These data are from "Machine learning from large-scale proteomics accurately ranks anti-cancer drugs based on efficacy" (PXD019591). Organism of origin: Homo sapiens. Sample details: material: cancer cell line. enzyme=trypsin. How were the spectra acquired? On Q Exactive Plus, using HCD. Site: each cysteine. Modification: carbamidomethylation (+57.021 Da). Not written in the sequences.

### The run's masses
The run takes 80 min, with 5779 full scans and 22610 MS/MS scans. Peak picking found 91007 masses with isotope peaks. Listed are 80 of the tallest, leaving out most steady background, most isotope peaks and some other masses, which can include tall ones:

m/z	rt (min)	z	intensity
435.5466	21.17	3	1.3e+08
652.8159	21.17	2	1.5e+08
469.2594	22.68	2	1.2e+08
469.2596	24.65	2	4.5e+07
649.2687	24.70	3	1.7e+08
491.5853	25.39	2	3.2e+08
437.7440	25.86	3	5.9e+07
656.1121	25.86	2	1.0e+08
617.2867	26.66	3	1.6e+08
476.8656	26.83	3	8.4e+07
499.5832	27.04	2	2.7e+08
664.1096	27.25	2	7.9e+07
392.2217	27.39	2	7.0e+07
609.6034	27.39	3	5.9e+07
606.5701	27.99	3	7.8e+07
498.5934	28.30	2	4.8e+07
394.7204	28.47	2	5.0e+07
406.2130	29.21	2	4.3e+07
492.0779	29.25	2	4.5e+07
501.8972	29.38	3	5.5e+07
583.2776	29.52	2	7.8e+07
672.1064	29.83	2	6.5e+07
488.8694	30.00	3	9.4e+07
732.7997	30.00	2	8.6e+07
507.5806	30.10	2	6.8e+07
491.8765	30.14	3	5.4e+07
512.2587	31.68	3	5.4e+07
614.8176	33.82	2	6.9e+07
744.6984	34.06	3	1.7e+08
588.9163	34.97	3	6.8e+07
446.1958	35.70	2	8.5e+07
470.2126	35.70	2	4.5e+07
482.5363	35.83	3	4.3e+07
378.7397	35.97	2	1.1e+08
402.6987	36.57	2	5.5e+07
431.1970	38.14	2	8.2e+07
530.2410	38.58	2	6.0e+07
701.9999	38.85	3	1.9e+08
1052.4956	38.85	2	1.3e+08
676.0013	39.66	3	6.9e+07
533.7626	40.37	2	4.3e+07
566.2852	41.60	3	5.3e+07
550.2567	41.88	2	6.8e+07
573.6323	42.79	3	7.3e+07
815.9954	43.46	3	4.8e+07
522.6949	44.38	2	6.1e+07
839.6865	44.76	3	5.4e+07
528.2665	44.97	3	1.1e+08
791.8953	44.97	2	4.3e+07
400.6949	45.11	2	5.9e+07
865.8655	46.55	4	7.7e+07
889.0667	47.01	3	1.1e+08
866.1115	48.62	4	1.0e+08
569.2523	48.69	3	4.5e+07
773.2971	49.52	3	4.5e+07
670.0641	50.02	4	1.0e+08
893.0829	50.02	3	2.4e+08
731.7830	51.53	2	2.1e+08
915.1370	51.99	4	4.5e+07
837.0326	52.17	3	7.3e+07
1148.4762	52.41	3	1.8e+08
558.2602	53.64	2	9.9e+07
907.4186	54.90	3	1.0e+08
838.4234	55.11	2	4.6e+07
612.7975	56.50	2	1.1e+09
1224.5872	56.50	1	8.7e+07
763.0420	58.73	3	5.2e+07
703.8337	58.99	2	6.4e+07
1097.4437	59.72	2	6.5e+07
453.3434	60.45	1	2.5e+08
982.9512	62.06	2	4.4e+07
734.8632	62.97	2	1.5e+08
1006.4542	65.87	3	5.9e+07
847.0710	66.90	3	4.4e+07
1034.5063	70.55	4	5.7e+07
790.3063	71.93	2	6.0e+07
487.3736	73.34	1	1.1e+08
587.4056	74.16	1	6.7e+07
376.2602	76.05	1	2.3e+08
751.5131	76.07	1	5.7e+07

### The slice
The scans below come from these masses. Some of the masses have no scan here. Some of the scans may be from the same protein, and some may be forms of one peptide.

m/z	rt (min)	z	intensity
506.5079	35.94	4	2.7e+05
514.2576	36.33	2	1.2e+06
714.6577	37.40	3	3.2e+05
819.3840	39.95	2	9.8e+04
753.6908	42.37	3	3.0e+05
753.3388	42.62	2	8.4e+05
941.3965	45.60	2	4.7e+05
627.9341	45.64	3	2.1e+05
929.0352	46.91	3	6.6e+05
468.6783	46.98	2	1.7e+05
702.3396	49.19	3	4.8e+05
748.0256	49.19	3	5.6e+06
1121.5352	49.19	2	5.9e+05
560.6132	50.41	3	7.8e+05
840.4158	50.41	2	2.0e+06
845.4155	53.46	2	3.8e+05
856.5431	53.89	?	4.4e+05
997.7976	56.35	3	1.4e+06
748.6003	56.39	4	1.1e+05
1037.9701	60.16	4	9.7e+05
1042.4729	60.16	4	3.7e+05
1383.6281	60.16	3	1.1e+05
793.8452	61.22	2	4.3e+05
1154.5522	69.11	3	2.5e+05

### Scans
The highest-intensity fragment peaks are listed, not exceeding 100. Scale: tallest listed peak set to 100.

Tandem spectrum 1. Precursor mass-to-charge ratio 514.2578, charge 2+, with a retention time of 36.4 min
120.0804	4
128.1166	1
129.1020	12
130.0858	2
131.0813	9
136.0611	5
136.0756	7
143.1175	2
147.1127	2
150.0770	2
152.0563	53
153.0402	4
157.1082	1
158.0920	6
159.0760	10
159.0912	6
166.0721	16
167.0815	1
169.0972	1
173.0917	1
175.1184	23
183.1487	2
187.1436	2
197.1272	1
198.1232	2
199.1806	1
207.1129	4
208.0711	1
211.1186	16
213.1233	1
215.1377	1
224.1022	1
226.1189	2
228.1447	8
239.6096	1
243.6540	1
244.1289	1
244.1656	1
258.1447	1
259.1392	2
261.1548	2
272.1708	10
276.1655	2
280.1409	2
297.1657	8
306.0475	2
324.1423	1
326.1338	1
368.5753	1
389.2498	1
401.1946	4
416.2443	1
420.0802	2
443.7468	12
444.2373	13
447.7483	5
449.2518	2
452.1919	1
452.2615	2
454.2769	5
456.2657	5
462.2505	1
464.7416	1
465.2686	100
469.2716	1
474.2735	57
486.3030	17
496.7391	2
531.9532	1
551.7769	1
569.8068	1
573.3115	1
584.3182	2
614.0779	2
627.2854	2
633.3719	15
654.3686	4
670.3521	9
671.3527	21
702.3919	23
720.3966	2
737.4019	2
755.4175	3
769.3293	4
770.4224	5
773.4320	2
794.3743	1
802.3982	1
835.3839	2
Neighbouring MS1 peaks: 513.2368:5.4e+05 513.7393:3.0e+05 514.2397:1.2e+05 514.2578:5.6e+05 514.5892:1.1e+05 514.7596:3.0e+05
Fragment matches:
120.0804  imm(F)
157.1082  y1-18
158.0920  y1-17
175.1184  y1
187.1436  int. LT-28
197.1272  int. LT-18
211.1186  b2-17
215.1377  int. LT
228.1447  b2
243.6540  y4^2
259.1392  y2-17
276.1655  y2
297.1657  b3-98
389.2498  y3
444.2373  b4-98
465.2686  precursor-98^2
469.2716  y4-17
486.3030  y4
633.3719  y5
654.3686  b6-98
702.3919  y6-98
755.4175  b7-98
835.3839  b7-18
ID: ARS(ph)FPLTR, probability 99%

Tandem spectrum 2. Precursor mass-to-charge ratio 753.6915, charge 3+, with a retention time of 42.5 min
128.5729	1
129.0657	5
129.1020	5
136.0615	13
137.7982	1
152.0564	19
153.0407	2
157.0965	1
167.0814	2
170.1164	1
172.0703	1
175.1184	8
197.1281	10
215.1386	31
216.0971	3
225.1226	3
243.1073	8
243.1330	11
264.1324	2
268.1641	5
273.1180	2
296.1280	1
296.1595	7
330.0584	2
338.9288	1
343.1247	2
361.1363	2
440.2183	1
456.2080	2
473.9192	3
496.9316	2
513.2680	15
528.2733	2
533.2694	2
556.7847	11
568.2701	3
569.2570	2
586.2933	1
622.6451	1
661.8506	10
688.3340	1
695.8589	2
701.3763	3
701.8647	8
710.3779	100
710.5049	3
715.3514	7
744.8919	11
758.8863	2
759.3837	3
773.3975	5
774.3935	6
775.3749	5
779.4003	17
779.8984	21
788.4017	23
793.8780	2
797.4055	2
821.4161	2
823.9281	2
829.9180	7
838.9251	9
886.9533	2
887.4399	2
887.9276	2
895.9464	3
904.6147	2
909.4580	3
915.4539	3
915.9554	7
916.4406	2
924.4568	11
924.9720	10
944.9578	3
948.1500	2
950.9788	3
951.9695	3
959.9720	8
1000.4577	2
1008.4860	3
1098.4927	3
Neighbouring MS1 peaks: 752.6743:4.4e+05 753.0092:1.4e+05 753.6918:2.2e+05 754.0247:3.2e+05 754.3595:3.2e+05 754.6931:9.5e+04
Fragment matches:
129.0657  int. AG
172.0703  int. GN
175.1184  y1
215.1386  a2
216.0971  int. NT
225.1226  b2-18
243.1073  int. AGN
243.1330  b2
273.1180  int. GNT
296.1595  b3-18
513.2680  y9^2
556.7847  y10^2
568.2701  b6-18
569.2570  b6-17
661.8506  y12^2
701.3763  y13-18^2
701.8647  y13-17^2
710.3779  y13^2
715.3514  y6
744.8919  y14-98^2
788.4017  y15-98^2
793.8780  y14^2
838.9251  y16-98^2
887.9276  y16^2
895.9464  y17-98^2
924.4568  y18-98^2
959.9720  y19-98^2
1000.4577  y19-17^2
ID: ELAGNTSS(ph)PPLSPGRPSPMQR, probability 99%

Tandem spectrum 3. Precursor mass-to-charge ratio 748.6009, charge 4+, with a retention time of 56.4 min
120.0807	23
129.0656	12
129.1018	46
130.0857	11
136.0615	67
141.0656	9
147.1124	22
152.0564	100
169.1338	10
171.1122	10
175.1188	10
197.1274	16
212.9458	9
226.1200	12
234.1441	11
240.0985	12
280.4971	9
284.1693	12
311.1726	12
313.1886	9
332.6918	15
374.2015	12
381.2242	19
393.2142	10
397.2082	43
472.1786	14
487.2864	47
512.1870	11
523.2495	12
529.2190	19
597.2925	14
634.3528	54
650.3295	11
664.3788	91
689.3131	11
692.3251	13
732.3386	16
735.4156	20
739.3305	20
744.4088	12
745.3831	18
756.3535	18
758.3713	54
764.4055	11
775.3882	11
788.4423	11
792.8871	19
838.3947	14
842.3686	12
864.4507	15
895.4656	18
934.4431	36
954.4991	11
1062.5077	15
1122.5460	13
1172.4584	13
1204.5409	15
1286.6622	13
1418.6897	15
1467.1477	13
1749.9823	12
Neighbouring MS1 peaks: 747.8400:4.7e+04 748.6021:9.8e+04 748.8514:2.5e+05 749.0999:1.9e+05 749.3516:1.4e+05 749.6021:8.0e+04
Fragment matches:
129.1018  y1-18
130.0857  y1-17
147.1124  y1
226.1200  y4-17^2
284.1693  y2
332.6918  y6^2
381.2242  y3
393.2142  b4-17
397.2082  int. PALD
523.2495  int. PPAQE
664.3788  y6
735.4156  y7
758.3713  y14^2
764.4055  b8-18
792.8871  y15-98^2
864.4507  y8
934.4431  y18-98^2
1122.5460  y10
1418.6897  y13
ID: QLPALDGSLMGPES(ph)PPAQEEEAPVSPHK, probability 90%

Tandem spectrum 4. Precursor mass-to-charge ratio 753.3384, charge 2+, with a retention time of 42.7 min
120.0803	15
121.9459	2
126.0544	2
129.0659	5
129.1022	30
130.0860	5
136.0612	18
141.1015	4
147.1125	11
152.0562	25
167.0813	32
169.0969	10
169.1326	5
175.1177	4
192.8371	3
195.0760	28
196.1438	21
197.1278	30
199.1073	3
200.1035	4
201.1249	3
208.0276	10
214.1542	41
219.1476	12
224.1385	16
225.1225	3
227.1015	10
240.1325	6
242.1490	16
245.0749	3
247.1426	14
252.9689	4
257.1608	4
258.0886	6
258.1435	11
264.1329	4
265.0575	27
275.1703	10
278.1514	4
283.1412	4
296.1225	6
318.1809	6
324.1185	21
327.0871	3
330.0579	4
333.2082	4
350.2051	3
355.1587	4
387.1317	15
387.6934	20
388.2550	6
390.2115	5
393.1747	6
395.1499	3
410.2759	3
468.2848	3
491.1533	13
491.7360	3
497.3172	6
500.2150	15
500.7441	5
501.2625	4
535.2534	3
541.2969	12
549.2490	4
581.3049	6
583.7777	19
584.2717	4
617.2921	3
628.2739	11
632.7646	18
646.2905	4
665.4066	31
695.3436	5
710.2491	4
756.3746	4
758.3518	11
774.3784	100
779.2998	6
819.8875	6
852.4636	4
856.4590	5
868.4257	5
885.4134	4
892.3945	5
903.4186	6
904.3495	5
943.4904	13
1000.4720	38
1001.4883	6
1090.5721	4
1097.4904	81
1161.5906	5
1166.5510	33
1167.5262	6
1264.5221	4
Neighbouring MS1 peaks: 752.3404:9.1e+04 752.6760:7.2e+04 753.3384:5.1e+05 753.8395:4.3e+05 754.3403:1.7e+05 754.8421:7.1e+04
Fragment matches:
129.1022  y1-18
130.0860  y1-17
147.1125  y1
214.1542  a2
224.1385  b2-18
225.1225  b2-17
242.1490  b2
257.1608  y2-18
258.1435  y2-17
275.1703  y2
387.1317  int. EPC
387.6934  y6^2
388.2550  y3
491.1533  int. PS(ph)PE
491.7360  y8-18^2
500.2150  int. PCEI
500.7441  y8^2
535.2534  y9-98^2
583.7777  y10-98^2
628.2739  int. PCEIQ
632.7646  y10^2
756.3746  y6-18
774.3784  y6
885.4134  y7-18
903.4186  y7
1000.4720  y8
1166.5510  y10-98
1264.5221  y10
ID: QLPS(ph)PEPCEIQK, probability 99%

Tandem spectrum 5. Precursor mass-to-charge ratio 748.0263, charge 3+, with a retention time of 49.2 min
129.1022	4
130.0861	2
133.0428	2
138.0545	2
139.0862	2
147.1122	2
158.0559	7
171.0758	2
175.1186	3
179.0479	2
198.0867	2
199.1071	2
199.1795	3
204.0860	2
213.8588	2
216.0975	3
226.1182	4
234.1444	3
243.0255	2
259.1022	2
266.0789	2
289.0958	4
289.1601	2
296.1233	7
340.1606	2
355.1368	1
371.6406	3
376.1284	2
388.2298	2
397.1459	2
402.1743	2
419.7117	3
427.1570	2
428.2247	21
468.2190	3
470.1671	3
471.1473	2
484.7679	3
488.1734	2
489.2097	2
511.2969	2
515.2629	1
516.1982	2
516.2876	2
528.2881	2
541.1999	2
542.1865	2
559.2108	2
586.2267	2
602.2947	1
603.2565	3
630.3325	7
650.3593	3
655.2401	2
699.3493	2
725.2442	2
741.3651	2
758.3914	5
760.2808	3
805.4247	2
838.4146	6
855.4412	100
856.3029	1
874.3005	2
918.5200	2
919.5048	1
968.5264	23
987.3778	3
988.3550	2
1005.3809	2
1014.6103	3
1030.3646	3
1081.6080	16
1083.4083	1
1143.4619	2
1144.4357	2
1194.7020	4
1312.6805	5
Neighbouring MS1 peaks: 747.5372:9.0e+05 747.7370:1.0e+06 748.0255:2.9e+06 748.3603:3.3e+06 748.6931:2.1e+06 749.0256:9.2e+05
Fragment matches:
133.0428  imm(C(cam))
158.0559  b1
175.1186  y1
198.0867  int. TN-18
216.0975  int. TN
226.1182  int. PQ
259.1022  b2
289.0958  int. CQ
289.1601  y2
340.1606  int. PQN
355.1368  b3-18
376.1284  int. SCQ
388.2298  y3
419.7117  y7-17^2
428.2247  y7^2
468.2190  int. PQNQ
470.1671  b4-18
471.1473  b4-17
484.7679  y8^2
488.1734  b4
489.2097  int. SCQI
515.2629  int. CQII
516.2876  y4
541.1999  b5-18
542.1865  b5-17
559.2108  b5
630.3325  y5
655.2401  b6-18
741.3651  y6-17
758.3914  y6
760.2808  b7
838.4146  y7-17
855.4412  y7
968.5264  y8
1030.3646  b9-18
1081.6080  y9
1144.4357  b10-17
1194.7020  y10
ID: (carb)-NTNDANSCQIIIPQNQVNR, probability 85%

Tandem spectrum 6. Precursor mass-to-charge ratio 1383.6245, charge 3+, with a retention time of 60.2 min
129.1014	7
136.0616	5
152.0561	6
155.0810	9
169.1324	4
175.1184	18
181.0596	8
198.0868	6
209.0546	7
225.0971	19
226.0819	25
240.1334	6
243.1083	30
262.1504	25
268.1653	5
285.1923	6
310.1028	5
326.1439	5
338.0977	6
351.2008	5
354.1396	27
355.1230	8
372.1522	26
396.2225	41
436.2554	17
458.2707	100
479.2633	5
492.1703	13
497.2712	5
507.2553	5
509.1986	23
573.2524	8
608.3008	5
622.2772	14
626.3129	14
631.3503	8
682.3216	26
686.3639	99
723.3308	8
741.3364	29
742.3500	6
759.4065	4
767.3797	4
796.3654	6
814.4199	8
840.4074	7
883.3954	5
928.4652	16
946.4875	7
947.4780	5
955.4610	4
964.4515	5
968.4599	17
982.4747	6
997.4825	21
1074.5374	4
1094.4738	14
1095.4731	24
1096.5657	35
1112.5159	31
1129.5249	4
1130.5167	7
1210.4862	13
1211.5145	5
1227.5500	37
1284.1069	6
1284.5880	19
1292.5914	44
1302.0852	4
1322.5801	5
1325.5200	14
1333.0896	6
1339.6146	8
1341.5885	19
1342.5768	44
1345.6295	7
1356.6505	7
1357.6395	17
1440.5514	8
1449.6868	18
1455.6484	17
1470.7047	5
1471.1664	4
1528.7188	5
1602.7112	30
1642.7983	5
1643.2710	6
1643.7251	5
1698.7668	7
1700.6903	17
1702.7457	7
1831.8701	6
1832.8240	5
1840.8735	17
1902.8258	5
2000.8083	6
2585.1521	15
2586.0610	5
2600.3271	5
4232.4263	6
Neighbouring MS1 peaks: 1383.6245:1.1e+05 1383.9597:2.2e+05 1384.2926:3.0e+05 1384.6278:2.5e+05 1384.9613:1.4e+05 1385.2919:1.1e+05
Fragment matches:
155.0810  int. PG
175.1184  y1
225.0971  b2-18
226.0819  b2-17
243.1083  b2
262.1504  y2
268.1653  int. PGL
354.1396  b3-18
355.1230  b3-17
372.1522  b3
396.2225  int. PGLQ
436.2554  int. PPLQ
458.2707  y4
497.2712  int. PGLQT
509.1986  b5-17
622.2772  b6-17
626.3129  int. PGLQTE
682.3216  int. PPLQMD
686.3639  y6
767.3797  b7
814.4199  y7
928.4652  y8
997.4825  y9-98
1094.4738  b10-18
1095.4731  y9
1112.5159  y10-98
1210.4862  y10
1227.5500  y11-98
1292.5914  y23-98^2
1322.5801  b12-17
1325.5200  y11
1333.0896  y23-17^2
1339.6146  b12
1341.5885  y23^2
1342.5768  y12-98
1356.6505  y24-98^2
1440.5514  y12
1449.6868  b13-18
1455.6484  y13-98
1602.7112  y14-98
1700.6903  y14
2000.8083  y17
ID: QNEPGLQTEDVQKPPLQMDNSVFLDDDS(ph)NQPMPVSR, probability 99%

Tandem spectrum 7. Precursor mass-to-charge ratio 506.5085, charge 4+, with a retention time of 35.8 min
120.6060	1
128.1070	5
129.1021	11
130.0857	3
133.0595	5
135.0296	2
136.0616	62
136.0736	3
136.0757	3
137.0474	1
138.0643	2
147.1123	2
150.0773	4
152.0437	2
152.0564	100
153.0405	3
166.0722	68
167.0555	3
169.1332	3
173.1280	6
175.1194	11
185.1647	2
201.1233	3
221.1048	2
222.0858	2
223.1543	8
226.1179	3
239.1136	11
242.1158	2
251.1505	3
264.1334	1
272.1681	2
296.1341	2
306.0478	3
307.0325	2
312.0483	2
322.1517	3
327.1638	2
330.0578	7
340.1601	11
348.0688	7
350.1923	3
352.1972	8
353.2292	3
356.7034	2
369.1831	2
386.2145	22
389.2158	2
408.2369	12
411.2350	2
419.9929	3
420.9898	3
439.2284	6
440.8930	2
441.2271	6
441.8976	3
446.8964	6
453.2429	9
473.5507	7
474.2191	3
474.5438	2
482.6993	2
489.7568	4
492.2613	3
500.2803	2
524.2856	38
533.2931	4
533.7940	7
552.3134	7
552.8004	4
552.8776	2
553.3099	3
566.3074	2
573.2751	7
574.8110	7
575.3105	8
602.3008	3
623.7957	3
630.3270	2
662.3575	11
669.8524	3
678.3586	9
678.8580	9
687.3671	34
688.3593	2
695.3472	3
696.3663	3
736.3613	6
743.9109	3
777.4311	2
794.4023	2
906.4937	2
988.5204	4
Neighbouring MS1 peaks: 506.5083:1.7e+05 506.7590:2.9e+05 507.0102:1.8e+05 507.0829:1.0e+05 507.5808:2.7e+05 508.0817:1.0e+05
Fragment matches:
173.1280  a2
175.1194  y1
201.1233  b2
322.1517  int. TTH-18
327.1638  int. PQT
340.1601  int. TTH
352.1972  int. THI
353.2292  int. PVR
369.1831  y3-17
386.2145  y3
389.2158  b7^2
411.2350  a4
439.2284  b4
453.2429  int. TTHI
524.2856  y9-98^2
552.3134  b5
573.2751  y9^2
574.8110  y10-98^2
575.3105  y10-98^2 isotope
623.7957  y10^2
687.3671  y12-98^2
695.3472  y6-98
736.3613  y12^2
743.9109  y13-98^2
777.4311  b7
ID: VTTHIPQTPVRPET(ph)PNR, probability 95%

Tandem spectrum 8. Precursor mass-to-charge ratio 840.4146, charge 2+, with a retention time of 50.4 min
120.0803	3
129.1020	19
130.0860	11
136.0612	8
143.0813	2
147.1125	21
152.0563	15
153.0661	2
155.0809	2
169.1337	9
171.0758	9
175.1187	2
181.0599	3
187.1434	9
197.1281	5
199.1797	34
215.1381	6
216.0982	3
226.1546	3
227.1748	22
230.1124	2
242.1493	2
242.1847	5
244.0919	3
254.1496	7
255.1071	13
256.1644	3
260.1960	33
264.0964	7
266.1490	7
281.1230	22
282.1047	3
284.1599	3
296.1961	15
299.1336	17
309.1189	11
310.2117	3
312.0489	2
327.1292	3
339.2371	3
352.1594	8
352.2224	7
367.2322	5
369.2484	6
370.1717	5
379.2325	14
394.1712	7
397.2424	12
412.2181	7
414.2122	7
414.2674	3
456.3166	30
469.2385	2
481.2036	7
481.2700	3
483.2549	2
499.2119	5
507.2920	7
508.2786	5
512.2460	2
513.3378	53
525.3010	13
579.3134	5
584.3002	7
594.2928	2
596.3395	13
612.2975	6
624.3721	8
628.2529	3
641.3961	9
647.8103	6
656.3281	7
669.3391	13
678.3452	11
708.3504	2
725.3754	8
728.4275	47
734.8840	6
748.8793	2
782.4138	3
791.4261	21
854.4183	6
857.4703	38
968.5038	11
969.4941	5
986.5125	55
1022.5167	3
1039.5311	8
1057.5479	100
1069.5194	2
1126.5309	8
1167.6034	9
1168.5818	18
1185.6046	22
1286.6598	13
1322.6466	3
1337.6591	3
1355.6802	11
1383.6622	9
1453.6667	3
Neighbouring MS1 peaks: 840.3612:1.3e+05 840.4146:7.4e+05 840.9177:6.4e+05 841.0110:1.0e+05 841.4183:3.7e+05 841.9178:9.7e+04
Fragment matches:
129.1020  y1-18
130.0860  y1-17
147.1125  y1
155.0809  int. GP
169.1337  int. PV-28
197.1281  int. PV
199.1797  a2
216.0982  int. SQ
227.1748  b2
230.1124  int. TQ
242.1847  y2-18
254.1496  int. GPV
260.1960  y2
296.1961  b3-98
310.2117  int. PVL
367.2322  int. GPVL
370.1717  int. SQGP
394.1712  b3
397.2424  b4-98
456.3166  y4
513.3378  y5
525.3010  b5-98
584.3002  y11-18^2
596.3395  b6-98
624.3721  y6-17
641.3961  y6
678.3452  y13-98^2
725.3754  b7-98
728.4275  y7
734.8840  y14-98^2
791.4261  precursor-98^2
854.4183  b8-98
857.4703  y8
968.5038  y9-18
969.4941  y9-17
986.5125  y9
1039.5311  y10-18
1057.5479  y10
1069.5194  b10-98
1126.5309  b11-98
1167.6034  y11-18
1168.5818  y11-17
1185.6046  y11
1286.6598  y12
1322.6466  b13-98
1355.6802  y13-98
ID: LLS(ph)TQAEESQGPVLK, probability 99%

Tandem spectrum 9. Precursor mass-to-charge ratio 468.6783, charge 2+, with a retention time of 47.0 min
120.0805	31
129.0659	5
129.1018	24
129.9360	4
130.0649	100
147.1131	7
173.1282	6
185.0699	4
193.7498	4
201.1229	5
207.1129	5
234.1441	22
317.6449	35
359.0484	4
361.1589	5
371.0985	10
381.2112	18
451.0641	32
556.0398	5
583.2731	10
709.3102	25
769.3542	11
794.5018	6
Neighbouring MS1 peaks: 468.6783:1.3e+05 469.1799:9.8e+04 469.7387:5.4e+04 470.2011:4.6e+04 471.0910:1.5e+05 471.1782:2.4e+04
Fragment matches:
120.0805  imm(F)
129.1018  y1-18
147.1131  y1
234.1441  y2
381.2112  y3
583.2731  y5
769.3542  y6
ID: S(ph)WSDFSK, probability 99%

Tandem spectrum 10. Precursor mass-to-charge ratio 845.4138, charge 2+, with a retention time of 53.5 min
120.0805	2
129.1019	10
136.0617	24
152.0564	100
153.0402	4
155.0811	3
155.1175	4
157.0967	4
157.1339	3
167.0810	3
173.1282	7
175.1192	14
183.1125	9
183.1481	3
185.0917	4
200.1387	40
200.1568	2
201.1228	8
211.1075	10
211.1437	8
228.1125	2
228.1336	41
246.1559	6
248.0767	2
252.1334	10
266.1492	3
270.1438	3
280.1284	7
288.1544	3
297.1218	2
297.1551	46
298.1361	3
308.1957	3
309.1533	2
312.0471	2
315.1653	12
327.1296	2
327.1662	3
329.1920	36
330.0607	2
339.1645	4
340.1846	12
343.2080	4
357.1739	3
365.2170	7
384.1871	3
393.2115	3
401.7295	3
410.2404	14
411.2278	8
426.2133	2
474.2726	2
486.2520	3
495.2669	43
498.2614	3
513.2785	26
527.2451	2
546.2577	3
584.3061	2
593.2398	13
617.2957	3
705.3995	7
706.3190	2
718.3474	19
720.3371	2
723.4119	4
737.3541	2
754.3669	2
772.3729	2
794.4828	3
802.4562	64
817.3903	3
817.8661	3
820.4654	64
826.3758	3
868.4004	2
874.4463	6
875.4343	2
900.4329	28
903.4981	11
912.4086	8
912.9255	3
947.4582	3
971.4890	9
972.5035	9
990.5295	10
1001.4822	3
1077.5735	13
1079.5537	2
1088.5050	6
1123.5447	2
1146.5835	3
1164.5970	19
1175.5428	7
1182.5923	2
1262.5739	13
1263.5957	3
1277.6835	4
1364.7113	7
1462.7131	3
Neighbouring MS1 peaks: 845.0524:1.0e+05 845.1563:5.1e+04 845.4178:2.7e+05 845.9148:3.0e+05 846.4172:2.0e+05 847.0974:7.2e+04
Fragment matches:
155.0811  int. PG
173.1282  int. LS-28
175.1192  y1
183.1125  int. LS-18
183.1481  int. PL-28
200.1387  a2
201.1228  int. LS
211.1075  b2-17
211.1437  int. PL
228.1336  b2
270.1438  int. SLS-18
288.1544  int. SLS
297.1551  b3-18
298.1361  b3-17
308.1957  int. PPL
315.1653  b3
329.1920  y3
401.7295  y8-98^2
410.2404  b4-18
411.2278  b4-17
495.2669  y5-98
498.2614  b5-17
584.3061  b6-18
593.2398  y5
705.3995  y7-98
706.3190  y6
772.3729  b8-18
802.4562  y8-98
900.4329  y8
903.4981  y9-98
990.5295  y10-98
1001.4822  y9
1077.5735  y11-98
1079.5537  b11-18
1088.5050  y10
1164.5970  y12-98
1175.5428  y11
1262.5739  y12
1277.6835  y13-98
1364.7113  y14-98
1462.7131  y14
ID: NLSLSSSTPPLPS(ph)PGR, probability 99%

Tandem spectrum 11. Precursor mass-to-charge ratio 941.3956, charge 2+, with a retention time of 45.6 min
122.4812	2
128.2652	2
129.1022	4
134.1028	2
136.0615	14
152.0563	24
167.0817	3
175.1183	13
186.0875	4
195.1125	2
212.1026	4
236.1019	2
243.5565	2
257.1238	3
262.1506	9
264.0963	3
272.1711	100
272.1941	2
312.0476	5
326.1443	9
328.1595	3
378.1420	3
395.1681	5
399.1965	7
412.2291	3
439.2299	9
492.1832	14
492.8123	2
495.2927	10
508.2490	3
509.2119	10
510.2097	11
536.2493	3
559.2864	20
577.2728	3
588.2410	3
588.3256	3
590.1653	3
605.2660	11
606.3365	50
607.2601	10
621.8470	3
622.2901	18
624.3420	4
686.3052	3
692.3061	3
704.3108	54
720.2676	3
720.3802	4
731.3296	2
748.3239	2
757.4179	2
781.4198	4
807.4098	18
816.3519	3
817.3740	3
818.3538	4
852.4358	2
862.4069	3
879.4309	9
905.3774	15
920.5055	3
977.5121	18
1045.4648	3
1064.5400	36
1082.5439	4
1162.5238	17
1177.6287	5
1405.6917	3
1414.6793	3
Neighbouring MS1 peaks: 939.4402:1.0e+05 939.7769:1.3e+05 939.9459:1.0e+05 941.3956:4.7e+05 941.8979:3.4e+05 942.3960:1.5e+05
Fragment matches:
175.1183  y1
195.1125  int. PP
212.1026  int. PN
272.1711  y2
326.1443  int. PNN
395.1681  b4-98
412.2291  y4-98
439.2299  int. PNNI
509.2119  b5-98
510.2097  y4
590.1653  b5-17
606.3365  y6-98
607.2601  y5
622.2901  b6-98
686.3052  y6-18
704.3108  y6
720.2676  b6
720.3802  y7-98
807.4098  y8-98
818.3538  y7
879.4309  b9-98
905.3774  y8
977.5121  y10-98
1064.5400  y11-98
1162.5238  y11
1177.6287  y12-98
ID: NS(ph)PNNISGISNPPGT(ph)PR, probability 99%

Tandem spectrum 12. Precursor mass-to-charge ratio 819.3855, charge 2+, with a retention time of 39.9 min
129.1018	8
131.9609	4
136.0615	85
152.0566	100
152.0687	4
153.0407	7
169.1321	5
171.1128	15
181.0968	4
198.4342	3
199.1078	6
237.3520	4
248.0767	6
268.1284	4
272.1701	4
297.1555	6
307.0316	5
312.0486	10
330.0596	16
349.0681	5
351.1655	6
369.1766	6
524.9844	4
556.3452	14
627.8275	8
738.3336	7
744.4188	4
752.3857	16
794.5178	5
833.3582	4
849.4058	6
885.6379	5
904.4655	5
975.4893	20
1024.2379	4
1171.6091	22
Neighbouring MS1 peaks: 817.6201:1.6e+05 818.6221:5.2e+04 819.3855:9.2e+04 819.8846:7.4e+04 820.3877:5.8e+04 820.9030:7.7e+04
Fragment matches:
129.1018  y1-18
171.1128  a2
181.0968  b2-18
199.1078  b2
268.1284  b3-18
297.1555  int. PAQ
369.1766  b4-98
556.3452  y5
627.8275  y12-98^2
744.4188  y7
904.4655  y8
975.4893  y9
1171.6091  y11
ID: TPST(ph)PVACSTPAQLK, probability 70%; else T(ph)PSTPVACSTPAQLK, probability 15%; else TPS(ph)TPVACSTPAQLK, probability 10%
The site of the modification is ambiguous.

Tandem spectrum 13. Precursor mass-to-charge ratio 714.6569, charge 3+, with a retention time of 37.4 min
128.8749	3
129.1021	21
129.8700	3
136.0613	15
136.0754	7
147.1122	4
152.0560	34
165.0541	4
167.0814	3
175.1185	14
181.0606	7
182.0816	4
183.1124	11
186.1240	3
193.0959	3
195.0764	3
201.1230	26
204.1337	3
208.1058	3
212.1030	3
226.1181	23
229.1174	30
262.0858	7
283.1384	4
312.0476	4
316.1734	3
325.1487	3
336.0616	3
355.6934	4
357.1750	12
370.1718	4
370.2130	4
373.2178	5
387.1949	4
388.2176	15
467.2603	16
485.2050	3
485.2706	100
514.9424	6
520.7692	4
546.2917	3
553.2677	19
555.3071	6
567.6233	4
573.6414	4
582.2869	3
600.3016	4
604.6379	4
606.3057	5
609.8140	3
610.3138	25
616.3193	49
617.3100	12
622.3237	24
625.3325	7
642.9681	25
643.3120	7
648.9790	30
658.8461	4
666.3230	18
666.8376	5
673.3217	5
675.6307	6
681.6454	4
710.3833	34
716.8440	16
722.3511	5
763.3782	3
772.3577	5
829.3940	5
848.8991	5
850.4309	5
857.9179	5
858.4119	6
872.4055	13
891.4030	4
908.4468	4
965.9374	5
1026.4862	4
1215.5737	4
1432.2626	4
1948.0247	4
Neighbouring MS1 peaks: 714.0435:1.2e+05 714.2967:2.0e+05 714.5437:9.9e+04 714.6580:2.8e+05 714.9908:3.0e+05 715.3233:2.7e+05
Fragment matches:
129.1021  y1-18
147.1122  y1
186.1240  y2-18
201.1230  a2
204.1337  y2
229.1174  b2
283.1384  int. GPQ
355.6934  y7^2
370.1718  int. GPQS
370.2130  y4-18
388.2176  y4
467.2603  y5-18
485.2706  y5
673.3217  y13-98^2
710.3833  y7
716.8440  y14-98^2
829.3940  y16-98^2
857.9179  y17-98^2
858.4119  y17-98^2 isotope
891.4030  y8
965.9374  y19-98^2
ID: LDTGPQSLS(ph)GKST(ph)PQPPSGK, probability 55%; else LDTGPQSLSGKS(ph)T(ph)PQPPSGK, probability 25%; else LDTGPQS(ph)LSGKST(ph)PQPPSGK, probability 10%
The site of the modification is ambiguous.

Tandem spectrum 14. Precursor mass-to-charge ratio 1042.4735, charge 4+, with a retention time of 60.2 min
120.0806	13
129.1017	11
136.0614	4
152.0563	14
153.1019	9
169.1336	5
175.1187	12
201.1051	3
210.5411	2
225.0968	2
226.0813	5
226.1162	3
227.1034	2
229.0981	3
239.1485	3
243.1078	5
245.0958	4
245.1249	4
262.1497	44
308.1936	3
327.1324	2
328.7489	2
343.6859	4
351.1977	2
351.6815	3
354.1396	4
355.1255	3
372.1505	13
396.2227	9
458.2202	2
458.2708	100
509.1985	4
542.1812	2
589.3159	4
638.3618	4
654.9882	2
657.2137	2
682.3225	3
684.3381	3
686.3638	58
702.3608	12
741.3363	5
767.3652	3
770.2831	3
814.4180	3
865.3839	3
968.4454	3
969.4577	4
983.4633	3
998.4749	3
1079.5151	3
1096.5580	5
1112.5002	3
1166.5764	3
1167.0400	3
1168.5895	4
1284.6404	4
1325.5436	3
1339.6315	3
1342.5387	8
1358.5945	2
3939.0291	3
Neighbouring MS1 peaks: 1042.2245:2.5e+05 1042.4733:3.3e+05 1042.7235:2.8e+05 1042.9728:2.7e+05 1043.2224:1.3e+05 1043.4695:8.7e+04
Fragment matches:
120.0806  imm(F)
175.1187  y1
201.1051  int. PM-28
225.0968  b2-18
226.0813  b2-17
226.1162  int. QP
227.1034  int. EP
229.0981  int. PM
243.1078  b2
245.1249  y2-17
262.1497  y2
308.1936  int. PPL
343.6859  y6^2
354.1396  b3-18
355.1255  b3-17
372.1505  b3
396.2227  int. PGLQ
458.2708  y4
509.1985  b5-17
589.3159  y5
686.3638  y6
767.3652  b7
814.4180  y7
998.4749  y9-17
ID: QNEPGLQTEDVQKPPLQM(ox)DNS(ph)VFLDDDSNQPMPVSR via the M+2 peak, probability 60%; else QNEPGLQTEDVQKPPLQM(ox)DNSVFLDDDS(ph)NQPMPVSR via the M+2 peak, probability 20%; else QNEPGLQT(ph)EDVQKPPLQM(ox)DNSVFLDDDSNQPMPVSR via the M+2 peak, probability 5%
The site of the modification is ambiguous.

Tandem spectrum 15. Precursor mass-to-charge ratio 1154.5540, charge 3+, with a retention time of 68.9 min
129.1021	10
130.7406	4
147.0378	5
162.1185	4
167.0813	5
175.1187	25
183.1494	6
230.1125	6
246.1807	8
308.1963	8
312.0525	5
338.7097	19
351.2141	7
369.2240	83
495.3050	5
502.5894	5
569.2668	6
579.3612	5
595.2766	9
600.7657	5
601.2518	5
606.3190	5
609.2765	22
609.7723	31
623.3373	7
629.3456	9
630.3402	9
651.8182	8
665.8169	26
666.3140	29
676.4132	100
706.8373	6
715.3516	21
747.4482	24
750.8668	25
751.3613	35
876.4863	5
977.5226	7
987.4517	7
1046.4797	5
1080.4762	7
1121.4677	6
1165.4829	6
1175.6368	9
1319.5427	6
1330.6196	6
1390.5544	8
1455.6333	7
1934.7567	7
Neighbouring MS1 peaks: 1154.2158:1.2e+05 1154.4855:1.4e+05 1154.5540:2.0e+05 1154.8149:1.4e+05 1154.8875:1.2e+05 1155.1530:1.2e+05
Fragment matches:
175.1187  y1
308.1963  int. PPL
338.7097  y6^2
351.2141  y3-18
369.2240  y3
579.3612  y5
676.4132  y6
747.4482  y7
876.4863  y8
1175.6368  y11
ID: LSYGAFTNQIFVSTSTDSPTS(ph)PTTEAPPLPPR via the M+2 peak, probability 30%; else LSYGAFTNQIFVSTSTDS(ph)PTSPTTEAPPLPPR via the M+2 peak, probability 20%; else LS(ph)YGAFTNQIFVSTSTDSPTSPTTEAPPLPPR via the M+2 peak, probability 15%; else LSYGAFT(ph)NQIFVSTSTDSPTSPTTEAPPLPPR via the M+2 peak, probability 5%
The site of the modification is ambiguous.

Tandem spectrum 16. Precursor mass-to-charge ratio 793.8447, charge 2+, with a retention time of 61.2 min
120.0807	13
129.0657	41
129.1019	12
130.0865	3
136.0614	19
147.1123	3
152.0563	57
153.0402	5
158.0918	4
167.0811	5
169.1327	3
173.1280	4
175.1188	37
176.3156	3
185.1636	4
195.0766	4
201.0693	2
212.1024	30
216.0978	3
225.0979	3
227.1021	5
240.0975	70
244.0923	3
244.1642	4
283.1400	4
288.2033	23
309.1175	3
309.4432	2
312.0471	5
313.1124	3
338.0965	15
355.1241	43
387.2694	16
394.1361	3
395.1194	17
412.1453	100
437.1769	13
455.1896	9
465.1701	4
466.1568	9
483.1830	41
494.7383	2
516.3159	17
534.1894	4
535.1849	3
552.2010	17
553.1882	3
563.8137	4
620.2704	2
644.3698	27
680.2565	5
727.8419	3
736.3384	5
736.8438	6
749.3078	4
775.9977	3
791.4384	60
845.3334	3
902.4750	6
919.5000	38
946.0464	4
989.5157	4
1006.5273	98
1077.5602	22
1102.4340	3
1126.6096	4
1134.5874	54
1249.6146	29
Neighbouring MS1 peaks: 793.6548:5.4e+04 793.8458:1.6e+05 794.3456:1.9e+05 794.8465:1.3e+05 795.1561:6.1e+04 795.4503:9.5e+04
Fragment matches:
120.0807  imm(F)
129.0657  int. GA
158.0918  y1-17
175.1188  y1
216.0978  int. SQ
240.0975  b2-98
244.0923  int. QD
288.2033  y2
355.1241  b3-98
387.2694  y3
412.1453  b4-98
483.1830  b5-98
516.3159  y4
644.3698  y5
791.4384  y6
845.3334  b8-98
902.4750  y7-17
919.5000  y7
1006.5273  y8
1077.5602  y9
1102.4340  b10-98
1134.5874  y10
1249.6146  y11
ID: (ac)-S(ph)QDGASQFQEVIR, probability 99%

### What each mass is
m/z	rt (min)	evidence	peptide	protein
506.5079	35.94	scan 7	VTTHIPQTPVRPET(ph)PNR	TAF3
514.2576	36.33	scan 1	ARS(ph)FPLTR	IL16
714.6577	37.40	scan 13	LDTGPQSLS(ph)GKST(ph)PQPPSGK (site uncertain)	GTF2F1
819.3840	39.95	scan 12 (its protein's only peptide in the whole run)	TPST(ph)PVACSTPAQLK (site uncertain)	ATAD2 (rests on one peptide)
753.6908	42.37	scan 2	ELAGNTSS(ph)PPLSPGRPSPMQR	BCL11A
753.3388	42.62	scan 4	QLPS(ph)PEPCEIQK	MYSM1
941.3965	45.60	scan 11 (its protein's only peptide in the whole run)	NS(ph)PNNISGISNPPGT(ph)PR	SSBP3 (rests on one peptide)
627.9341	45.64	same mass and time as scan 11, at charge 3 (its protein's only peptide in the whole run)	NS(ph)PNNISGISNPPGT(ph)PR	SSBP3 (rests on one peptide)
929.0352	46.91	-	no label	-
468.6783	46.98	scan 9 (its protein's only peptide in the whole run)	S(ph)WSDFSK	XYLB (rests on one peptide)
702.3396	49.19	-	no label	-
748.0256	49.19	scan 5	(carb)-NTNDANSCQIIIPQNQVNR	GDI2 (or a close relative)
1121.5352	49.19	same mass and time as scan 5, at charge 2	(carb)-NTNDANSCQIIIPQNQVNR	GDI2 (or a close relative)
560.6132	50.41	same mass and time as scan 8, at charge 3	LLS(ph)TQAEESQGPVLK	IL16
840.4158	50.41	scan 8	LLS(ph)TQAEESQGPVLK	IL16
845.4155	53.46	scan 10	NLSLSSSTPPLPS(ph)PGR	WIPF1
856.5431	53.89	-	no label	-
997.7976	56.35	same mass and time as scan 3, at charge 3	QLPALDGSLMGPES(ph)PPAQEEEAPVSPHK	KRI1
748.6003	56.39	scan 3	QLPALDGSLMGPES(ph)PPAQEEEAPVSPHK	KRI1
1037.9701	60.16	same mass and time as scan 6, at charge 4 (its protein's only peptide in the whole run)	QNEPGLQTEDVQKPPLQMDNSVFLDDDS(ph)NQPMPVSR	C1orf174 (rests on one peptide)
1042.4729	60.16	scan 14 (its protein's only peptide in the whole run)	QNEPGLQTEDVQKPPLQM(ox)DNS(ph)VFLDDDSNQPMPVSR via the M+2 peak (site uncertain)	C1orf174 (rests on one peptide)
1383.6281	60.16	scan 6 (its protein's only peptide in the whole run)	QNEPGLQTEDVQKPPLQMDNSVFLDDDS(ph)NQPMPVSR	C1orf174 (rests on one peptide)
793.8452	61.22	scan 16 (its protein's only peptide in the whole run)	(ac)-S(ph)QDGASQFQEVIR	UGP2 (rests on one peptide)
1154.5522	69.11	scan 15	LSYGAFTNQIFVSTSTDSPTS(ph)PTTEAPPLPPR via the M+2 peak (only a guess)	ASAP1, if the peptide is right

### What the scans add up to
- Scans 1 and 8: 2 peptides of Pro-interleukin-16 (IL16, Q14005). These scans cover residues 944-958 and 964-971 of its 1332 residues.